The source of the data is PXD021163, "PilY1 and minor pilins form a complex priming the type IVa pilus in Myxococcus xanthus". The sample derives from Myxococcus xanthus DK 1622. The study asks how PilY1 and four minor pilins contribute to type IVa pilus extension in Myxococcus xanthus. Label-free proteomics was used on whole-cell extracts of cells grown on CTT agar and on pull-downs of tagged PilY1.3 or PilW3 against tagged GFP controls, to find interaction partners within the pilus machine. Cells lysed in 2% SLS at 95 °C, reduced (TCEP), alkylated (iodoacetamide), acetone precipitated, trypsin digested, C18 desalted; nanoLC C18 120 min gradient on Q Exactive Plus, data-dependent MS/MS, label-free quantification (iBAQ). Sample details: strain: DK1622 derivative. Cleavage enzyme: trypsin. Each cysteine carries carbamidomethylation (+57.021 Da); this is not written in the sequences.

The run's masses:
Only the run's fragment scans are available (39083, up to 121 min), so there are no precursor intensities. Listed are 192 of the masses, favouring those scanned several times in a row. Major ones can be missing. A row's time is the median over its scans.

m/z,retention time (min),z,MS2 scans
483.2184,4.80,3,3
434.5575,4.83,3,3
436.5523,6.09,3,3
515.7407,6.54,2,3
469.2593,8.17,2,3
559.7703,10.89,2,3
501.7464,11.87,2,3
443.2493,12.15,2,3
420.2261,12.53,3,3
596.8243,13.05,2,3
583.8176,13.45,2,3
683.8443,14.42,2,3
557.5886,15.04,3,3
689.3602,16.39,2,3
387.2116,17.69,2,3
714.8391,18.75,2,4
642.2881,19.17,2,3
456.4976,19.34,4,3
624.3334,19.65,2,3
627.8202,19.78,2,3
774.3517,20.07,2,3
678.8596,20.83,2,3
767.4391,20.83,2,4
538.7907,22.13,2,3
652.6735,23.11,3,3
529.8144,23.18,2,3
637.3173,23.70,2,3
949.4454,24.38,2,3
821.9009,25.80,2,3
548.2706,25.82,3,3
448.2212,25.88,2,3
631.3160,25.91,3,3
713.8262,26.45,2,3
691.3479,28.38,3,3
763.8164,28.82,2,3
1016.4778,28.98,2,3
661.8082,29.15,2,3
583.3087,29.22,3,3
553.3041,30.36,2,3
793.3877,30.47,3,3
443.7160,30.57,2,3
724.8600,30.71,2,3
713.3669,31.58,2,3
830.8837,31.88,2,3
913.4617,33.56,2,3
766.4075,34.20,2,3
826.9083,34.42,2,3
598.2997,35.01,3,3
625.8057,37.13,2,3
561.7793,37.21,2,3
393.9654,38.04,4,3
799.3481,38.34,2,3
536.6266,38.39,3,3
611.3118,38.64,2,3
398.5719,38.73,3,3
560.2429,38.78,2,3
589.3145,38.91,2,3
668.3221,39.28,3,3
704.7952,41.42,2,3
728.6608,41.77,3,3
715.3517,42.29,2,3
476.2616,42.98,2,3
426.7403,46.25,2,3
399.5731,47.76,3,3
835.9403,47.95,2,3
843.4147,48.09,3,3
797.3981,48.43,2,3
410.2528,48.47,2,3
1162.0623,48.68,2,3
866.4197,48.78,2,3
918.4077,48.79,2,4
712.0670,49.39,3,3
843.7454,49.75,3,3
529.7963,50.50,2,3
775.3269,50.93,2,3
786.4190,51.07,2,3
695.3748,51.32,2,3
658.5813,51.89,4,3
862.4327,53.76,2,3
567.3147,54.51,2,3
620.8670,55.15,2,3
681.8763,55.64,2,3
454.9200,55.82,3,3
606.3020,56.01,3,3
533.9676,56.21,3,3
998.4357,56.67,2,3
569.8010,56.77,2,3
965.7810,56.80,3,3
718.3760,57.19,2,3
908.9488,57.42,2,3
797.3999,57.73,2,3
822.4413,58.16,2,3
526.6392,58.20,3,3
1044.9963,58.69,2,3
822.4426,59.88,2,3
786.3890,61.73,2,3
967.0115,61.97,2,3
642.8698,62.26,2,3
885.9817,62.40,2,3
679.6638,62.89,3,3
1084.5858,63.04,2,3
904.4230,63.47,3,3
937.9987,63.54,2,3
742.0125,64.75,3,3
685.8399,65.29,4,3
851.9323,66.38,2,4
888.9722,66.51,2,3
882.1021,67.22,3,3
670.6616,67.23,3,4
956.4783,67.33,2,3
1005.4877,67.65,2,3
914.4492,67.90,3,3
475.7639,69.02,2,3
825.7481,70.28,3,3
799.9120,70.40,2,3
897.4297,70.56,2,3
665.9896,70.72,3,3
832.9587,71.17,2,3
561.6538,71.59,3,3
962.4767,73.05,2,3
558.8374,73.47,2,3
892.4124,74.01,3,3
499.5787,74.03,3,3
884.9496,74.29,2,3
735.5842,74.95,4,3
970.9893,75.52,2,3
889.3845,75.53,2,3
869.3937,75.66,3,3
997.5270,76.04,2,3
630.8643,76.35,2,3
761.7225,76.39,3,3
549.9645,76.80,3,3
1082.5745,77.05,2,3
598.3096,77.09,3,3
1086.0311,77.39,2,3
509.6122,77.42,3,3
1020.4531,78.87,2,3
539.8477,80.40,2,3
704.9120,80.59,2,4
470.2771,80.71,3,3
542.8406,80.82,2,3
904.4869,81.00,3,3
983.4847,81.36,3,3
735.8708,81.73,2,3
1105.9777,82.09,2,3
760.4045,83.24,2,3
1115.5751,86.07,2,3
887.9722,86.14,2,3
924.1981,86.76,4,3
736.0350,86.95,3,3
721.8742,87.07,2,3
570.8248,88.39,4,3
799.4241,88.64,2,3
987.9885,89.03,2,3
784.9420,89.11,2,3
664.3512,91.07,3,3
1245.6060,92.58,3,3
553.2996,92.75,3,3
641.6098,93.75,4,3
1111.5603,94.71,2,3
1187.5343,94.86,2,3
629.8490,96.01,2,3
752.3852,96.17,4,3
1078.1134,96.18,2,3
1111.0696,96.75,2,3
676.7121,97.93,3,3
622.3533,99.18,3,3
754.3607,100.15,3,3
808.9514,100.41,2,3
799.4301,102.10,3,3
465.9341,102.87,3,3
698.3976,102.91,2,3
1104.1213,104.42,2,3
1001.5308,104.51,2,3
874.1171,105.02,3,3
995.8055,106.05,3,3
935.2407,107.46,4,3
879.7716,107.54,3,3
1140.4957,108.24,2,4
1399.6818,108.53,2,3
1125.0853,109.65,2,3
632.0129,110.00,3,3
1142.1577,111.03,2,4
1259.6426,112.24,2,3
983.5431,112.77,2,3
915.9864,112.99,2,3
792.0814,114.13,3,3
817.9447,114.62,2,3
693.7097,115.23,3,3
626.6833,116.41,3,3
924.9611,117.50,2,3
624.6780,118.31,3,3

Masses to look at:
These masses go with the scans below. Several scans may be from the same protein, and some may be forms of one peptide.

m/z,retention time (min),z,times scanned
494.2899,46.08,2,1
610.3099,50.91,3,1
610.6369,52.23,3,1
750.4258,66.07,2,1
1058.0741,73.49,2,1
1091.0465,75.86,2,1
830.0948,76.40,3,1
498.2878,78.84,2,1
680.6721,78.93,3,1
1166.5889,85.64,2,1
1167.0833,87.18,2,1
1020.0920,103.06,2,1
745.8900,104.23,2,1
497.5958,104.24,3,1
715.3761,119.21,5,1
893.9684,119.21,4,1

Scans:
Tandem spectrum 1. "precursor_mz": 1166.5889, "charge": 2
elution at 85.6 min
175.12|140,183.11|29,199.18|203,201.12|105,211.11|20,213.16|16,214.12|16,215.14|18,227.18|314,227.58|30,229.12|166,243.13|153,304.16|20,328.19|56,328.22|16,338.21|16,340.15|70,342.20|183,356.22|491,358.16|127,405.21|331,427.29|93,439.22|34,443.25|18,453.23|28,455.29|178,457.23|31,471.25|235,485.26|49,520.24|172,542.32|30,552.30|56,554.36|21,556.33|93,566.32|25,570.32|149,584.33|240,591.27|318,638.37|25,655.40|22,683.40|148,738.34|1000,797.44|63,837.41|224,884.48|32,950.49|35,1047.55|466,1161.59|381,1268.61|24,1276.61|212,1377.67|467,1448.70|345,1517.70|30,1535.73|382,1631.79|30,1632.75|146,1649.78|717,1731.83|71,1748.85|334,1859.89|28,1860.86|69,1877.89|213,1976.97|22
Fragment assignments: 175.12 y1, 304.16 y2, 405.21 y3, 520.24 y4, 591.27 y5, 738.34 y6, 837.41 y7, 950.49 y8, 1047.55 y9, 1161.59 y10, 1276.61 y11, 1377.67 y12, 1448.70 y13, 1535.73 y14, 1649.78 y15, 1748.85 y16, 1877.89 y17, 1976.97 y18, 227.18 b2, 356.22 b3, 455.29 b4, 584.33 b5, 683.40 b6, 797.44 b7, 884.48 b8, 1632.75 y15-NH3, 1731.83 y16-NH3, 1859.89 y17-H2O, 1860.86 y17-NH3, 338.21 b3-H2O, 566.32 b5-H2O, 1268.61 b12-NH3, 199.18 a2, 328.22 a3, 427.29 a4, 556.33 a5, 655.40 a6, 201.12 int EV-CO, 211.11 int EV-H2O, 213.16 int LV, 214.12 int VN, 215.14 int LE-CO, 229.12 int EV, 243.13 int LE, 328.19 int VEV, 340.15 int EVE-H2O, 342.20 int LEV, 358.16 int EVE, 457.23 int EVEV, 471.25 int LEVE
Candidates:
#1 ILEVEVNSATDNPLVFADTER - very high

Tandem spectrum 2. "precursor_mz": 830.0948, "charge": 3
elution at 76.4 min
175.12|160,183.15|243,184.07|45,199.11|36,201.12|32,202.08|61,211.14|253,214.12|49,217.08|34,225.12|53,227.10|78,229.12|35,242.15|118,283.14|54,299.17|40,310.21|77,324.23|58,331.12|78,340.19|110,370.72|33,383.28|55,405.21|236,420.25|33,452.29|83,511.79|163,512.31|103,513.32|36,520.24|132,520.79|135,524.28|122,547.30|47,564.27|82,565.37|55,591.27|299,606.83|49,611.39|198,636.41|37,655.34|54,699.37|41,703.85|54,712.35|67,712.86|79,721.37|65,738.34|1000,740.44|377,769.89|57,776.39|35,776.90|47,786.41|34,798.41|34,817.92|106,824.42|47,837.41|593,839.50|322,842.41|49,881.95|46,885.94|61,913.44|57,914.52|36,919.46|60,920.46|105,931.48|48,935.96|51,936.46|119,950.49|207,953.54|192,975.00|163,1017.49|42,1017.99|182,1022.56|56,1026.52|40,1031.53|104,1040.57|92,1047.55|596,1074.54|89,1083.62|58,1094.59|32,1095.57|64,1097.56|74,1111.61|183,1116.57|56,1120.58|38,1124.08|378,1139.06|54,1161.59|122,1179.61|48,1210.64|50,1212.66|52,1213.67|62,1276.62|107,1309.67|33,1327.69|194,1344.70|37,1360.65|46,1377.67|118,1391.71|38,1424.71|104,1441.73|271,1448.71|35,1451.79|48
Against scan 1, this peptide measures about 156.10 Da heavier. The peaks in common include scan 1's y6, y7, y8, y9, y10, y11, y12 and y13. Shifted by that mass: scan 1's b2 to 383.28 (b3 here), b4 to 611.39 (b5 here), b5 to 740.44 (b6 here), b6 to 839.50 (b7 here), b7 to 953.54 (b8 here).
Fragment assignments: 175.12 y1, 405.21 y3, 520.24 y4, 591.27 y5, 738.34 y6, 837.41 y7, 950.49 y8, 1047.55 y9, 524.28 y9++, 1161.59 y10, 1276.62 y11, 1377.67 y12, 1448.71 y13, 383.28 b3, 611.39 b5, 740.44 b6, 370.72 b6++, 839.50 b7, 420.25 b7++, 953.54 b8, 1040.57 b9, 520.79 b9++, 1111.61 b10, 1212.66 b11, 606.83 b11++, 1327.69 b12, 1441.73 b13, 721.37 b13++, 769.89 b14++, 1360.65 y12-NH3, 1022.56 b9-H2O, 511.79 b9-H2O++, 1094.59 b10-NH3, 547.30 b10-H2O++, 1309.67 b12-H2O, 655.34 b12-H2O++, 1424.71 b13-NH3, 712.86 b13-NH3++, 817.92 b15-NH3++, 1083.62 a10, 824.42 precursor-NH3+++, 183.15 int PL-CO, 184.07 int NS-H2O, 201.12 int EV-CO, 202.08 int NS, 211.14 int PL, 214.12 int VN, 217.08 int TD, 229.12 int EV, 310.21 int PLV, 331.12 int TDN, 1213.67 b11 isotope
Candidates:
#1 RILEVEVNSATDNPLVFADTER - very high

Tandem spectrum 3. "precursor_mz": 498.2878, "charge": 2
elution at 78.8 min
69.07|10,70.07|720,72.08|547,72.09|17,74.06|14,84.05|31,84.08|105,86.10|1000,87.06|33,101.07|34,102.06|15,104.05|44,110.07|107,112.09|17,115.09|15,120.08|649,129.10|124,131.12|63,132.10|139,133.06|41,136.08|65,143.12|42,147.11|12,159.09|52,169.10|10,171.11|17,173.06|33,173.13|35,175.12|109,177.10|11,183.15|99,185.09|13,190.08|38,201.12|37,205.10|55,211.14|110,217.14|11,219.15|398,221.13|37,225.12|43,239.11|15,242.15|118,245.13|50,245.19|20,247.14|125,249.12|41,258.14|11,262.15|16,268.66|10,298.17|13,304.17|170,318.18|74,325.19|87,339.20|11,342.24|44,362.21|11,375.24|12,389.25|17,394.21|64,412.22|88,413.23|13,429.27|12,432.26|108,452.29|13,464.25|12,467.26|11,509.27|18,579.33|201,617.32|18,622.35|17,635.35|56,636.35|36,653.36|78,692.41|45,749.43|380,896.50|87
Fragment assignments: 175.12 y1, 262.15 y2, 375.24 y3, 432.26 y4, 579.33 y5, 692.41 y6, 749.43 y7, 896.50 y8, 247.14 b2, 304.17 b3, 245.13 y2-NH3, 219.15 a2, 143.12 int GL-CO, 171.11 int GL, 173.13 int IS-CO, 177.10 int FG-CO, 201.12 int IS, 205.10 int FG, 258.14 int GIS, 318.18 int FGL, 72.08 Imm-V, 86.10 Imm-L/I, 112.09 Imm-R-NH3, 120.08 Imm-F
Candidates:
#1 VFGLFGISR - very high

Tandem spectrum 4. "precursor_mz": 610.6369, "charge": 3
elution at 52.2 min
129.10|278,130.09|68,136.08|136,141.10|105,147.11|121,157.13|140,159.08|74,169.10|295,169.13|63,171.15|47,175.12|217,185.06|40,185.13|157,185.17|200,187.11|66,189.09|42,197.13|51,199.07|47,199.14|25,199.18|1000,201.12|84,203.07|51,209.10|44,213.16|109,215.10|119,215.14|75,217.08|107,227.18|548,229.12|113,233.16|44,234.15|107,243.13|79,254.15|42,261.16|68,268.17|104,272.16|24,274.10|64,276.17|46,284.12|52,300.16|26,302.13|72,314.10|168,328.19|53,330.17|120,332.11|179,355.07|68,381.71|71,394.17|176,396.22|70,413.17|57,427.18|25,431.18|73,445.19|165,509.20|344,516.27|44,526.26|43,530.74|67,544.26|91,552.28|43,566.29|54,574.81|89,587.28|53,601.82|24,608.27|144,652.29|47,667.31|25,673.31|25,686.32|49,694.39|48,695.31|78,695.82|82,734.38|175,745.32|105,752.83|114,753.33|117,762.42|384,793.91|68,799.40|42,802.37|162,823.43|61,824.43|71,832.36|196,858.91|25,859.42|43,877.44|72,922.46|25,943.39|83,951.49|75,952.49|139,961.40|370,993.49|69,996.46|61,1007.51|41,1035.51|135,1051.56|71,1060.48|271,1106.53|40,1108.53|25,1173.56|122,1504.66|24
Fragment assignments: 147.11 y1, 234.15 y2, 394.17 y3, 509.20 y4, 608.27 y5, 745.32 y6, 832.36 y7, 961.40 y8, 1060.48 y9, 530.74 y9++, 1173.56 y10, 587.28 y10++, 1504.66 y13, 752.83 y13++, 802.37 y14++, 858.91 y15++, 227.18 b2, 129.10 y1-H2O, 130.09 y1-NH3, 943.39 y8-H2O, 686.32 y12-H2O++, 199.18 a2, 284.12 int VDS-H2O, 302.13 int VDS, 314.10 int DSE-H2O, 328.19 int LVD, 330.17 int SEL, 332.11 int DSE, 431.18 int VDSE, 445.19 int DSEL, 753.33 y13++ isotope
Candidates:
#1 ILVDSELVESHVN[Deamidated]CSK - very high

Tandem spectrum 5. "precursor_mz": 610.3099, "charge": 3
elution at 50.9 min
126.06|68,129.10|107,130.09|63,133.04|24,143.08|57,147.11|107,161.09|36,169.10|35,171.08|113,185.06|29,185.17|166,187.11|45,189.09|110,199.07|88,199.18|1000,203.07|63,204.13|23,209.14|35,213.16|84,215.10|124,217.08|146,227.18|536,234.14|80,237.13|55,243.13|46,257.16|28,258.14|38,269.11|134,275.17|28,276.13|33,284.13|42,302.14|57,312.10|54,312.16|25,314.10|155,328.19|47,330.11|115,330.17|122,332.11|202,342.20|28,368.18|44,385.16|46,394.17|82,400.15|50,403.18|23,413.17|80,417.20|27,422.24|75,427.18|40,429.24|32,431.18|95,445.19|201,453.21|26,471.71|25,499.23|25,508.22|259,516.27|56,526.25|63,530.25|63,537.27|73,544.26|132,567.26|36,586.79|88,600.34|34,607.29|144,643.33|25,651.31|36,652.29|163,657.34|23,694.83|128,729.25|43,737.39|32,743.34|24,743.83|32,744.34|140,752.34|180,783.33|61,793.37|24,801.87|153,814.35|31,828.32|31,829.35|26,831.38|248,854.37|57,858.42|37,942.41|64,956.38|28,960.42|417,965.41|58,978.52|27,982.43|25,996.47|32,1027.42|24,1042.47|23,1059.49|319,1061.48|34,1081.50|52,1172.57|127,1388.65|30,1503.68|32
Relative to scan 4, this peptide measures about 0.98 Da lighter. The peaks in common include scan 4's b2, y1, y2 and y3. Shifted by that mass: that scan's y4 to 508.22, y5 to 607.29, y6 to 744.34, y7 to 831.38, y8 to 960.42.
Fragment assignments: 147.11 y1, 234.14 y2, 394.17 y3, 508.22 y4, 607.29 y5, 744.34 y6, 831.38 y7, 960.42 y8, 1059.49 y9, 530.25 y9++, 1172.57 y10, 586.79 y10++, 651.31 y11++, 1388.65 y12, 694.83 y12++, 1503.68 y13, 752.34 y13++, 801.87 y14++, 858.42 y15++, 227.18 b2, 657.34 b6, 129.10 y1-H2O, 130.09 y1-NH3, 814.35 y7-NH3, 942.41 y8-H2O, 471.71 y8-H2O++, 1042.47 y9-NH3, 743.34 y13-H2O++, 743.83 y13-NH3++, 199.18 a2, 185.06 int DS-H2O, 185.17 int LV-CO, 187.11 int VD-CO, 189.09 int SE-CO, 199.07 int SE-H2O, 203.07 int DS, 209.14 int HV-CO, 213.16 int LV, 215.10 int VD, 217.08 int SE, 237.13 int HV, 243.13 int EL, 284.13 int VDS-H2O, 302.14 int VDS, 312.16 int SEL-H2O, 314.10 int DSE-H2O, 328.19 int LVD, 330.17 int SEL, 332.11 int DSE, 342.20 int ELV, 429.24 int SELV, 431.18 int VDSE, 445.19 int DSEL, 453.21 int VESH, 133.04 Imm-C(cam)
Candidates:
#1 ILVDSELVESHVNCSK - very high

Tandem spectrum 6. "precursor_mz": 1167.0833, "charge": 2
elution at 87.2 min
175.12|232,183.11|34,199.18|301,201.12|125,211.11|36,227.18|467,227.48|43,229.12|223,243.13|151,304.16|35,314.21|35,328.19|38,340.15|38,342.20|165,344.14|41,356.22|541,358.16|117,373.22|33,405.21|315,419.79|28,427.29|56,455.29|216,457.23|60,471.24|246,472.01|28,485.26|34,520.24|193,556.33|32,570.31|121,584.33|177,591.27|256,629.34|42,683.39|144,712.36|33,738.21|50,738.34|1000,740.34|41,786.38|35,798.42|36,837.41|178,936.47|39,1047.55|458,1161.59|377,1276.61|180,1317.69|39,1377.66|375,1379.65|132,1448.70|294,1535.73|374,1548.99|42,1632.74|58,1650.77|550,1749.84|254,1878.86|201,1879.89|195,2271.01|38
Compared with scan 1, the neutral mass is about 0.99 Da heavier. Shared peaks include that scan's y6, y7, y9, y10, y11, y12, y13 and y14. Shifted by that mass: scan 1's b7 to 798.42, y15 to 1650.77, y16 to 1749.84, y17 to 1878.86.
Fragment assignments: 175.12 y1, 304.16 y2, 405.21 y3, 520.24 y4, 591.27 y5, 738.34 y6, 837.41 y7, 1047.55 y9, 1161.59 y10, 1276.61 y11, 1377.66 y12, 1448.70 y13, 1535.73 y14, 1650.77 y15, 1749.84 y16, 1878.86 y17, 227.18 b2, 356.22 b3, 455.29 b4, 584.33 b5, 683.39 b6, 798.42 b7, 1632.74 y15-H2O, 199.18 a2, 427.29 a4, 556.33 a5, 201.12 int EV-CO, 211.11 int EV-H2O, 229.12 int EV, 243.13 int LE, 328.19 int VEV, 340.15 int EVE-H2O, 342.20 int LEV, 344.14 int EVN[Deamidated], 358.16 int EVE, 457.23 int EVEV, 471.24 int LEVE
Candidates:
#1 ILEVEVN[Deamidated]SATDNPLVFADTER - very high

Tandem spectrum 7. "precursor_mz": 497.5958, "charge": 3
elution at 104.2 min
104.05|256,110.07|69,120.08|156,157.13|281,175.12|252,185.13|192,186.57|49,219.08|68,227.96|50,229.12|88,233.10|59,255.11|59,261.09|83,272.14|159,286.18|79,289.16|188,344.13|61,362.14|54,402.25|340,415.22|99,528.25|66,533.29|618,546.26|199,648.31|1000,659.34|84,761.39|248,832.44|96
Fragment assignments: 175.12 y1, 289.16 y2, 402.25 y3, 533.29 y4, 648.31 y5, 761.39 y6, 832.44 y7, 261.09 b2, 362.14 b3, 546.26 b5, 659.34 b6, 272.14 y2-NH3, 344.13 b3-H2O, 528.25 b5-H2O, 233.10 a2, 157.13 int LA-CO, 185.13 int LA, 229.12 int LD, 286.18 int TLA, 415.22 int ETLA, 104.05 Imm-M
Candidates:
#1 METLALALDMLNR - very high

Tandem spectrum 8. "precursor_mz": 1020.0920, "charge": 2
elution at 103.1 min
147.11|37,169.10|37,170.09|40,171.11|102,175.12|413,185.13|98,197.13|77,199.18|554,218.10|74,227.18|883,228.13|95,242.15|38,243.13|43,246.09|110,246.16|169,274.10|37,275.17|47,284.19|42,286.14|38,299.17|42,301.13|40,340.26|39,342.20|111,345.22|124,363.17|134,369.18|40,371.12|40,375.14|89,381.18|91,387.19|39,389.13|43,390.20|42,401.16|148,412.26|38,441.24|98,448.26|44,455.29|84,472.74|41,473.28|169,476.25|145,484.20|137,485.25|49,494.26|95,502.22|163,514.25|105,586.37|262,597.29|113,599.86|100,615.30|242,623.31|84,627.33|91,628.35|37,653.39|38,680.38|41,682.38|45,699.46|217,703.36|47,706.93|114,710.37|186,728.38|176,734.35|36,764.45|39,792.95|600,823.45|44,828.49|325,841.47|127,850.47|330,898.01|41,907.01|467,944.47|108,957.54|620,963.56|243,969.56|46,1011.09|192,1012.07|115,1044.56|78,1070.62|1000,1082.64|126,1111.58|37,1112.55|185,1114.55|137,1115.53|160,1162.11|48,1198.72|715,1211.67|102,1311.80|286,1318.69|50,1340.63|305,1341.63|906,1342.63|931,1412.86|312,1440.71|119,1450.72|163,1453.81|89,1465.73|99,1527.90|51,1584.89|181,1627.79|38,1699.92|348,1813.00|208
Fragment assignments: 175.12 y1, 246.16 y2, 345.22 y3, 473.28 y4, 586.37 y5, 699.46 y6, 828.49 y7, 957.54 y8, 1070.62 y9, 1198.72 y10, 599.86 y10++, 1311.80 y11, 1412.86 y12, 706.93 y12++, 764.45 y13++, 1584.89 y14, 792.95 y14++, 1699.92 y15, 850.47 y15++, 1813.00 y16, 907.01 y16++, 963.56 y17++, 227.18 b2, 340.26 b3, 455.29 b4, 627.33 b6, 728.38 b7, 841.47 b8, 969.56 b9, 1082.64 b10, 1453.81 b13, 710.37 b7-H2O, 823.45 b8-H2O, 199.18 a2, 1011.09 precursor-H2O++, 171.11 int VA, 228.13 int QV, 242.15 int LQ, 243.13 int LE, 274.10 int GDT, 286.14 int IDG, 299.17 int QVA, 342.20 int LID, 387.19 int GDTL, 389.13 int DGDT, 401.16 int IDGD, 412.26 int LQVA
Candidates:
#1 ILIDGDTLKLEEILQVAR - very high

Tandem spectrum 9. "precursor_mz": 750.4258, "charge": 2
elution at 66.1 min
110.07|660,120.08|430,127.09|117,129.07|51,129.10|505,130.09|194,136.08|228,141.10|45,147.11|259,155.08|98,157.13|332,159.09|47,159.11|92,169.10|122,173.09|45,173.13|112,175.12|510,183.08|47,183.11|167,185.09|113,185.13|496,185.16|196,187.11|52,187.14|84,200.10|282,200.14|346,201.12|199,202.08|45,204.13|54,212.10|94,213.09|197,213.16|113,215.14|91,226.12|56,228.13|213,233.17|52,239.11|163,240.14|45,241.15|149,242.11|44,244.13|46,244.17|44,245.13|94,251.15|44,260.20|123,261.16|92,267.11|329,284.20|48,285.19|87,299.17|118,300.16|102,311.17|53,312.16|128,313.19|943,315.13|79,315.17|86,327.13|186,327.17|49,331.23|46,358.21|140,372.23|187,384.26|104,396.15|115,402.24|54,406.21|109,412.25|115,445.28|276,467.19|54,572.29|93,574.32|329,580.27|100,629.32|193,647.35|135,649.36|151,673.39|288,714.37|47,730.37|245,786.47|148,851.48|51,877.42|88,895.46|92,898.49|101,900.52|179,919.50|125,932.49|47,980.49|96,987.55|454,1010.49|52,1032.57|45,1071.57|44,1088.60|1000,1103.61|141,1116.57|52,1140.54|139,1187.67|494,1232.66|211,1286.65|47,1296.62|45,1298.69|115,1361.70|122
Fragment assignments: 147.11 y1, 260.20 y2, 331.23 y3, 445.28 y4, 574.32 y5, 673.39 y6, 786.47 y7, 900.52 y8, 987.55 y9, 1088.60 y10, 1187.67 y11, 185.13 b2, 313.19 b3, 412.25 b4, 129.10 y1-H2O, 130.09 y1-NH3, 1071.57 y10-NH3, 1298.69 y12-NH3, 649.36 y12-H2O++, 157.13 a2, 285.19 a3, 384.26 a4, 299.17 int AQV, 315.13 int ENA, 315.17 int SNL
Candidates:
#1 LAQVTSNLVENALK - very high
Probably co-isolated: HEEAIQFLEGAVR, charge 2, m/z 749.89; its peaks: 175.12 y1, 267.11 b2, 396.15 b3, 402.24 y4, 467.19 b4, 580.27 b5, 919.50 y8, 1232.66 y11, 1361.70 y12

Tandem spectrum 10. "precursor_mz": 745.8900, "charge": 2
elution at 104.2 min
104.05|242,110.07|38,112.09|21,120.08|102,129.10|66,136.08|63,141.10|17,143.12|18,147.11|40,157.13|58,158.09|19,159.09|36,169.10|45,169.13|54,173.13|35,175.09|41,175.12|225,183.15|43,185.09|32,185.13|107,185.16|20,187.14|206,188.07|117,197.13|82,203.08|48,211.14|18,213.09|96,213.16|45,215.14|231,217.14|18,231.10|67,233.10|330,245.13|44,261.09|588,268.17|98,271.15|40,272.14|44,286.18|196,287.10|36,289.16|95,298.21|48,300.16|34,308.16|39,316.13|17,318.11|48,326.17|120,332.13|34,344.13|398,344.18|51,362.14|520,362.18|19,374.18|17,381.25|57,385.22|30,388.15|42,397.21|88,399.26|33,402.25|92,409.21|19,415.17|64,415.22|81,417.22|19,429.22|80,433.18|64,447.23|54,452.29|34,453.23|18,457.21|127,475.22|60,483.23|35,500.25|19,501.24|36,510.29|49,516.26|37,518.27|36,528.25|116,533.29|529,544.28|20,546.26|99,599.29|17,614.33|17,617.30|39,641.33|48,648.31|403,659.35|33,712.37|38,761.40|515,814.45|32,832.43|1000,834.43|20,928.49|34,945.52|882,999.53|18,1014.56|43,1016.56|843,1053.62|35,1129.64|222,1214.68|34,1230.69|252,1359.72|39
The same neutral mass as scan 7, in a different charge state and at about the same time. Shared peaks include that scan's b6, y1, y2, y3, y4, y5, y6 and y7.
Fragment assignments: 175.12 y1, 289.16 y2, 402.25 y3, 533.29 y4, 648.31 y5, 761.40 y6, 832.43 y7, 945.52 y8, 1016.56 y9, 1129.64 y10, 1230.69 y11, 1359.72 y12, 261.09 b2, 362.14 b3, 475.22 b4, 546.26 b5, 659.35 b6, 158.09 y1-NH3, 272.14 y2-NH3, 385.22 y3-NH3, 516.26 y4-NH3, 928.49 y8-NH3, 999.53 y9-NH3, 344.13 b3-H2O, 457.21 b4-H2O, 528.25 b5-H2O, 641.33 b6-H2O, 712.37 b7-H2O, 233.10 a2, 447.23 a4, 518.27 a5, 157.13 int LA-CO, 185.13 int LA, 187.14 int TL-CO, 197.13 int TL-H2O, 213.09 int ET-H2O, 215.14 int TL, 217.14 int ML-CO, 231.10 int ET, 245.13 int ML, 268.17 int TLA-H2O, 286.18 int TLA, 298.21 int LAL, 300.16 int ALD, 326.17 int ETL-H2O, 344.18 int ETL, 399.26 int TLAL, 415.22 int ETLA, 104.05 Imm-M, 112.09 Imm-R-NH3
Candidates:
#1 METLALALDMLNR - very high

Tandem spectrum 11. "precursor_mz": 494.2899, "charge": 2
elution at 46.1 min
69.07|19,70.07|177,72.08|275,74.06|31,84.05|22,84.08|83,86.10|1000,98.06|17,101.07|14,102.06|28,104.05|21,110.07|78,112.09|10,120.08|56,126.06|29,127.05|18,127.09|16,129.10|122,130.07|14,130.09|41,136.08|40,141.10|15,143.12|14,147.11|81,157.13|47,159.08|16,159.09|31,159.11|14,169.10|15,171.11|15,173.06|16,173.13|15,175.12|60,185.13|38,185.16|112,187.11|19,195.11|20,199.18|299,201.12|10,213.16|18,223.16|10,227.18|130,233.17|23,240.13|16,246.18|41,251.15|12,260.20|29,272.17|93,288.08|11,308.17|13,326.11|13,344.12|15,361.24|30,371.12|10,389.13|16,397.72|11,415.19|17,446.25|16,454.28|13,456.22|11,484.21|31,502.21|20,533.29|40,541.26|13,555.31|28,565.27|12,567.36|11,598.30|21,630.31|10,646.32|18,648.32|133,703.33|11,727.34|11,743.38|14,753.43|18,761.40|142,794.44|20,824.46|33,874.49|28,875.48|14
Compared with scan 8, the neutral mass is about 1051.60 Da lighter. The peaks in common include that scan's b2. Moved by the same mass: that scan's y10 to 147.11 (y1 here), y11 to 260.20 (y2 here), y12 to 361.24 (y3 here), y14 to 533.29 (y5 here), y15 to 648.32 (y6 here).
Fragment assignments: 147.11 y1, 260.20 y2, 361.24 y3, 533.29 y5, 648.32 y6, 761.40 y7, 874.49 y8, 227.18 b2, 129.10 y1-H2O, 130.09 y1-NH3, 630.31 y6-H2O, 199.18 a2, 173.06 int DG, 288.08 int DGD, 389.13 int DGDT, 74.06 Imm-T, 84.08 Imm-K-NH3, 86.10 Imm-L/I
Candidates:
#1 ILIDGDTLK - very high

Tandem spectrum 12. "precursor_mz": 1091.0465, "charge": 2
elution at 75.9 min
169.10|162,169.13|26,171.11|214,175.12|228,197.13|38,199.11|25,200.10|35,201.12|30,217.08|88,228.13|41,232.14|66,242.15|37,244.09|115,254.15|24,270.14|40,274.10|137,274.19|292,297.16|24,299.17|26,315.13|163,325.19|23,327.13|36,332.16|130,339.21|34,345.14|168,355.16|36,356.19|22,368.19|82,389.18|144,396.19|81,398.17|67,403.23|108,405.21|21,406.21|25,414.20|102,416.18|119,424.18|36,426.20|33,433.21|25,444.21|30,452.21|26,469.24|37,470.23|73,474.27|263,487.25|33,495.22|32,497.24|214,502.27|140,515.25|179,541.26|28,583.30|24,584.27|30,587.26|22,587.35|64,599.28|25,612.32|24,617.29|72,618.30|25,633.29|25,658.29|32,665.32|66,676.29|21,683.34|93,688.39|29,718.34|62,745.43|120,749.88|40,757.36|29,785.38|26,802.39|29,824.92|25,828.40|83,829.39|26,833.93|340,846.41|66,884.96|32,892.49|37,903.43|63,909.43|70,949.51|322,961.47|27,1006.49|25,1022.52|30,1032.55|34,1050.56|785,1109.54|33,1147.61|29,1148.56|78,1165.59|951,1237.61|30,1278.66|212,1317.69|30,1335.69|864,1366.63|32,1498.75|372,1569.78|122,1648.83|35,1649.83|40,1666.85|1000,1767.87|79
Fragment assignments: 175.12 y1, 274.19 y2, 403.23 y3, 474.27 y4, 587.35 y5, 892.49 y8, 949.51 y9, 1050.56 y10, 1165.59 y11, 583.30 y11++, 1278.66 y12, 1335.69 y13, 1498.75 y14, 749.88 y14++, 1569.78 y15, 1666.85 y16, 833.93 y16++, 1767.87 y17, 171.11 b2, 242.15 b3, 299.17 b4, 414.20 b5, 515.25 b6, 683.34 b8, 846.41 b9, 1032.55 y10-H2O, 1148.56 y11-NH3, 1317.69 y13-H2O, 1648.83 y16-H2O, 1649.83 y16-NH3, 824.92 y16-H2O++, 961.47 y19-H2O++, 396.19 b5-H2O, 497.24 b6-H2O, 828.40 b9-H2O, 487.25 a6, 169.10 int PA, 199.11 int TP, 200.10 int AAG, 217.08 int DT, 244.09 int AGD, 270.14 int TPA, 274.10 int GDT, 315.13 int AAGD, 332.16 int PAY, 345.14 int AGDT, 389.18 int PAYG, 405.21 int AYGI, 433.21 int TPAY, 502.27 int PAYGI, 617.29 int PAYGIN[Deamidated]
Candidates:
#1 VAAGDTPAYGIN[Deamidated]TGFGTLAEVR - very high

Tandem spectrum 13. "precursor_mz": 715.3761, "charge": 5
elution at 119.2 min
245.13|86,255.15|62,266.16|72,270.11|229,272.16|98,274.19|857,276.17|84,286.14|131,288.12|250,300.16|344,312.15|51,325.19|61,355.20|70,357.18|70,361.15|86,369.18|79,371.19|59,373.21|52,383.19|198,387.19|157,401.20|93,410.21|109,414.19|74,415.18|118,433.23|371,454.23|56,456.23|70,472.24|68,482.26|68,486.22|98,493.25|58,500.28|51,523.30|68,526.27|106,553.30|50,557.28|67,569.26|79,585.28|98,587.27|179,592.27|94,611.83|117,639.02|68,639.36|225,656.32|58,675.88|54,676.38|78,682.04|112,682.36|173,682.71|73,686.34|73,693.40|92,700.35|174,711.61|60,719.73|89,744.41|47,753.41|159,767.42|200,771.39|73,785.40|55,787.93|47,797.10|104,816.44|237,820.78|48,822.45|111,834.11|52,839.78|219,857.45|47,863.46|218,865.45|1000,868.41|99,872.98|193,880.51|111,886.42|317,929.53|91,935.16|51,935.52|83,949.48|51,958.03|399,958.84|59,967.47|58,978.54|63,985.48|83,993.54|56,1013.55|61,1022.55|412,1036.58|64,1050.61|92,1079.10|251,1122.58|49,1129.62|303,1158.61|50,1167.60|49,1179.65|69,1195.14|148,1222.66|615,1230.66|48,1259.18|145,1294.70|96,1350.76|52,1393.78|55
Fragment assignments: 274.19 y2, 526.27 y4, 639.36 y5, 865.45 y7, 433.23 y7++, 978.54 y8, 1222.66 y10, 611.83 y10++, 1350.76 y11, 675.88 y11++, 744.41 y12++, 787.93 y13++, 816.44 y14++, 872.98 y15++, 929.53 y16++, 958.03 y17++, 639.02 y17+++, 1022.55 y18++, 682.04 y18+++, 1079.10 y19++, 719.73 y19+++, 1129.62 y20++, 753.41 y20+++, 1195.14 y21++, 797.10 y21+++, 1230.66 y22++, 820.78 y22+++, 1259.18 y23++, 839.78 y23+++, 1294.70 y24++, 863.46 y24+++, 288.12 b3, 401.20 b4, 472.24 b5, 587.27 b6, 700.35 b7, 771.39 b8, 886.42 b9, 985.48 b10, 1013.55 y18-H2O++, 270.11 b3-H2O, 383.19 b4-H2O, 454.23 b5-H2O, 569.26 b6-H2O, 868.41 b9-H2O, 967.47 b10-H2O, 373.21 a4, 245.13 int PF, 266.16 int HK, 272.16 int SLA, 286.14 int ADV, 300.16 int LAD, 357.18 int ADVA, 361.15 int GAMT, 387.19 int SLAD, 410.21 int GSHK, 415.18 int DIAD, 592.27 int PEIHD, 676.38 y11++ isotope
Candidates:
#1 AESLADIADVAGAMTLEGLLGSHKPFIPEIHDVR - very high

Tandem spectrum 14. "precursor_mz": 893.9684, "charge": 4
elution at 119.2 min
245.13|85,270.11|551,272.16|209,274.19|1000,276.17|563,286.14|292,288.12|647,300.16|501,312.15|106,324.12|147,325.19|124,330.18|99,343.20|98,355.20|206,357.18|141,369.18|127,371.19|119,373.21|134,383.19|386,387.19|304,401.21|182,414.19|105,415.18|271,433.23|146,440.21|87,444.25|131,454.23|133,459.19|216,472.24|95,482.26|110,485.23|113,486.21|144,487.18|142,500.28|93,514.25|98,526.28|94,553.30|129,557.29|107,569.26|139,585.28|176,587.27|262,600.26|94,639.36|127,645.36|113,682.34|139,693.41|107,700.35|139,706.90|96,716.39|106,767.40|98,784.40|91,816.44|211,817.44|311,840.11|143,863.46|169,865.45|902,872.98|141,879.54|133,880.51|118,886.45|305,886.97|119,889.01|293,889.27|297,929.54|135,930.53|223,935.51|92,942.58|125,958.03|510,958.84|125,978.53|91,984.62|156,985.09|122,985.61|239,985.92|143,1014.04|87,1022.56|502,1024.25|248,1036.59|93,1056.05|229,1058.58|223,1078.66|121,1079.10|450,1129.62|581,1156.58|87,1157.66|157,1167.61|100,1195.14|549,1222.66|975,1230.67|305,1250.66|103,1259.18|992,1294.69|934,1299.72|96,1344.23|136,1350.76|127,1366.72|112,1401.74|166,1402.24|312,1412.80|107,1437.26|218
The same neutral mass as scan 13, in a different charge state and at about the same time. Recurring here: that scan's y18++, y19++, y20++, y21++, y22++, y23++, y24++ and y24+++.
Fragment assignments: 274.19 y2, 526.28 y4, 639.36 y5, 865.45 y7, 433.23 y7++, 978.53 y8, 1222.66 y10, 1350.76 y11, 816.44 y14++, 872.98 y15++, 929.54 y16++, 958.03 y17++, 1022.56 y18++, 1079.10 y19++, 1129.62 y20++, 1195.14 y21++, 1230.67 y22++, 1259.18 y23++, 1294.69 y24++, 863.46 y24+++, 1344.23 y25++, 1401.74 y26++, 1437.26 y27++, 288.12 b3, 401.21 b4, 472.24 b5, 587.27 b6, 700.35 b7, 784.40 b24+++, 1014.04 y18-NH3++, 1250.66 y23-NH3++, 270.11 b3-H2O, 383.19 b4-H2O, 454.23 b5-H2O, 569.26 b6-H2O, 682.34 b7-H2O, 373.21 a4, 444.25 a5, 245.13 int PF, 272.16 int SLA, 286.14 int ADV, 300.16 int LAD, 357.18 int ADVA, 371.19 int ADIA, 387.19 int SLAD, 415.18 int DIAD, 1402.24 y26++ isotope
Candidates:
#1 AESLADIADVAGAMTLEGLLGSHKPFIPEIHDVR - very high

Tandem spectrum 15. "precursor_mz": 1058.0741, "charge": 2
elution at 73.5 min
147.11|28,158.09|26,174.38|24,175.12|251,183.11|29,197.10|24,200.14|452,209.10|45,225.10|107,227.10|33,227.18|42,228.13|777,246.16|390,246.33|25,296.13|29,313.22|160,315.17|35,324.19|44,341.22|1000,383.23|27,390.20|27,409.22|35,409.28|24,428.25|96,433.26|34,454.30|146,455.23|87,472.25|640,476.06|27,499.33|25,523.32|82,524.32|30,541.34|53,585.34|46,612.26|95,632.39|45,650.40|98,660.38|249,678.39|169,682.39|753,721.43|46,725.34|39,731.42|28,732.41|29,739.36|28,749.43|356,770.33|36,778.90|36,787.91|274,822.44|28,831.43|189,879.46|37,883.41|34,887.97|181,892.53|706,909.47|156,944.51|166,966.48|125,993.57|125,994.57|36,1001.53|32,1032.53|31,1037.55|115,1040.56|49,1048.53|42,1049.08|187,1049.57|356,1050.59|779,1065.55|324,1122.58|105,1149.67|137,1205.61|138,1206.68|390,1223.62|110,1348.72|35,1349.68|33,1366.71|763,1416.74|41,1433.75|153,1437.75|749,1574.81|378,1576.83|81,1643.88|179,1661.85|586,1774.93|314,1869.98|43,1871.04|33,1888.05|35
Fragment assignments: 175.12 y1, 246.16 y2, 472.25 y4, 585.34 y5, 682.39 y6, 892.53 y8, 993.57 y9, 1050.59 y10, 1149.67 y11, 1206.68 y12, 1366.71 y13, 1437.75 y14, 1574.81 y15, 787.91 y15++, 1661.85 y16, 831.43 y16++, 1774.93 y17, 887.97 y17++, 944.51 y18++, 228.13 b2, 341.22 b3, 454.30 b4, 541.34 b5, 678.39 b6, 749.43 b7, 909.47 b8, 966.48 b9, 1065.55 b10, 1122.58 b11, 1223.62 b12, 1433.75 b14, 1643.88 b16, 1869.98 b18, 158.09 y1-NH3, 455.23 y4-NH3, 1348.72 y13-H2O, 1349.68 y13-NH3, 778.90 y15-H2O++, 879.46 y17-NH3++, 324.19 b3-NH3, 523.32 b5-H2O, 660.38 b6-H2O, 731.42 b7-H2O, 732.41 b7-NH3, 1048.53 b10-NH3, 1205.61 b12-H2O, 1416.74 b14-NH3, 200.14 a2, 313.22 a3, 650.40 a6, 721.43 a7, 1037.55 a10, 1049.08 precursor-H2O++, 1049.57 precursor-NH3++, 197.10 int SH-CO, 209.10 int HA, 225.10 int SH, 227.10 int PE, 227.18 int LI, 296.13 int SHA, 315.17 int GVGT, 409.22 int LSHA
Candidates:
#1 NLILSHACGVGTPLPLPEAR - very high

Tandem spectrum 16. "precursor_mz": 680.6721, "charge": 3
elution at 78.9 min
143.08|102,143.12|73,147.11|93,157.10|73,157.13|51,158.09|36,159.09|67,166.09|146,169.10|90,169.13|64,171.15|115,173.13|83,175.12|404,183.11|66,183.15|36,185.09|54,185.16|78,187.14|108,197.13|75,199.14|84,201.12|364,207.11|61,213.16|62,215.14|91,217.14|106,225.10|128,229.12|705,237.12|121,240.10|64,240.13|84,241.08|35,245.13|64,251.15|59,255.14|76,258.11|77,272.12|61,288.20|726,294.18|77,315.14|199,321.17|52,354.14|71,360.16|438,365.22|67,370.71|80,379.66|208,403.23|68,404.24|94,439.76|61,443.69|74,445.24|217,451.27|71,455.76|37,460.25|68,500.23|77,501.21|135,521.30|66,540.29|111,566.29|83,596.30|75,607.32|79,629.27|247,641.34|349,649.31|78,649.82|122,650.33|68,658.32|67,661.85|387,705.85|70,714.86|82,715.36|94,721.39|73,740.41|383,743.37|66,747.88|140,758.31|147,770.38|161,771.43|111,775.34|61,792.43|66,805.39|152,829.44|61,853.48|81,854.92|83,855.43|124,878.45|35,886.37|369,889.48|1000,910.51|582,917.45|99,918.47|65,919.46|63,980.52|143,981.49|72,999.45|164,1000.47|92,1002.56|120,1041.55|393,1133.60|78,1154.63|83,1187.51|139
Fragment assignments: 175.12 y1, 288.20 y2, 403.23 y3, 540.29 y4, 641.34 y5, 321.17 y5++, 740.41 y6, 370.71 y6++, 853.48 y7, 910.51 y8, 455.76 y8++, 1041.55 y9, 1154.63 y10, 225.10 b2, 354.14 b3, 501.21 b4, 629.27 b5, 315.14 b5++, 758.31 b6, 379.66 b6++, 886.37 b7, 443.69 b7++, 999.45 b8, 500.23 b8++, 1187.51 b10, 158.09 y1-NH3, 451.27 int IVTH
Candidates:
#1 HSEFQEQLMGIVTHDIR - very high

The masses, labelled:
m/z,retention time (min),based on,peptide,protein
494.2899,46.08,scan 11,ILIDGDTLK,hutH
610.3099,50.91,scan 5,ILVDSELVESHVNCSK,hutH
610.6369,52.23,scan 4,ILVDSELVESHVN[Deamidated]CSK,hutH
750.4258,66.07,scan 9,LAQVTSNLVENALK,todK
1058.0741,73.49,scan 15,NLILSHACGVGTPLPLPEAR,hutH
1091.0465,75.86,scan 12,VAAGDTPAYGIN[Deamidated]TGFGTLAEVR,hutH
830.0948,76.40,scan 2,RILEVEVNSATDNPLVFADTER,hutH
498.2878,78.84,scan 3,VFGLFGISR,todK
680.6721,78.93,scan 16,HSEFQEQLMGIVTHDIR,todK
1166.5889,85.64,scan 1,ILEVEVNSATDNPLVFADTER,hutH
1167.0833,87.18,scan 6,ILEVEVN[Deamidated]SATDNPLVFADTER,hutH
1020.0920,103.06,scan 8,ILIDGDTLKLEEILQVAR,hutH
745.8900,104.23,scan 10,METLALALDMLNR,hutH
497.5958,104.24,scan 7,METLALALDMLNR,hutH
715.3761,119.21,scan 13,AESLADIADVAGAMTLEGLLGSHKPFIPEIHDVR,hutH
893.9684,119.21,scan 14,AESLADIADVAGAMTLEGLLGSHKPFIPEIHDVR,hutH

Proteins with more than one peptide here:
- Scans 1, 2, 4, 5, 6, 7, 8, 10, 11, 12, 13, 14 and 15: 9 peptides of Histidine ammonia-lyase (hutH, Q1D6R1). These scans cover residues 6-23, 48-69, 81-100, 119-131, 214-247, 262-277 and 303-324 of its 508 residues.
- Scans 3, 9 and 16: 3 peptides of histidine kinase (todK, Q1CX03). These scans cover residues 239-247, 262-278 and 379-392 of its 501 residues.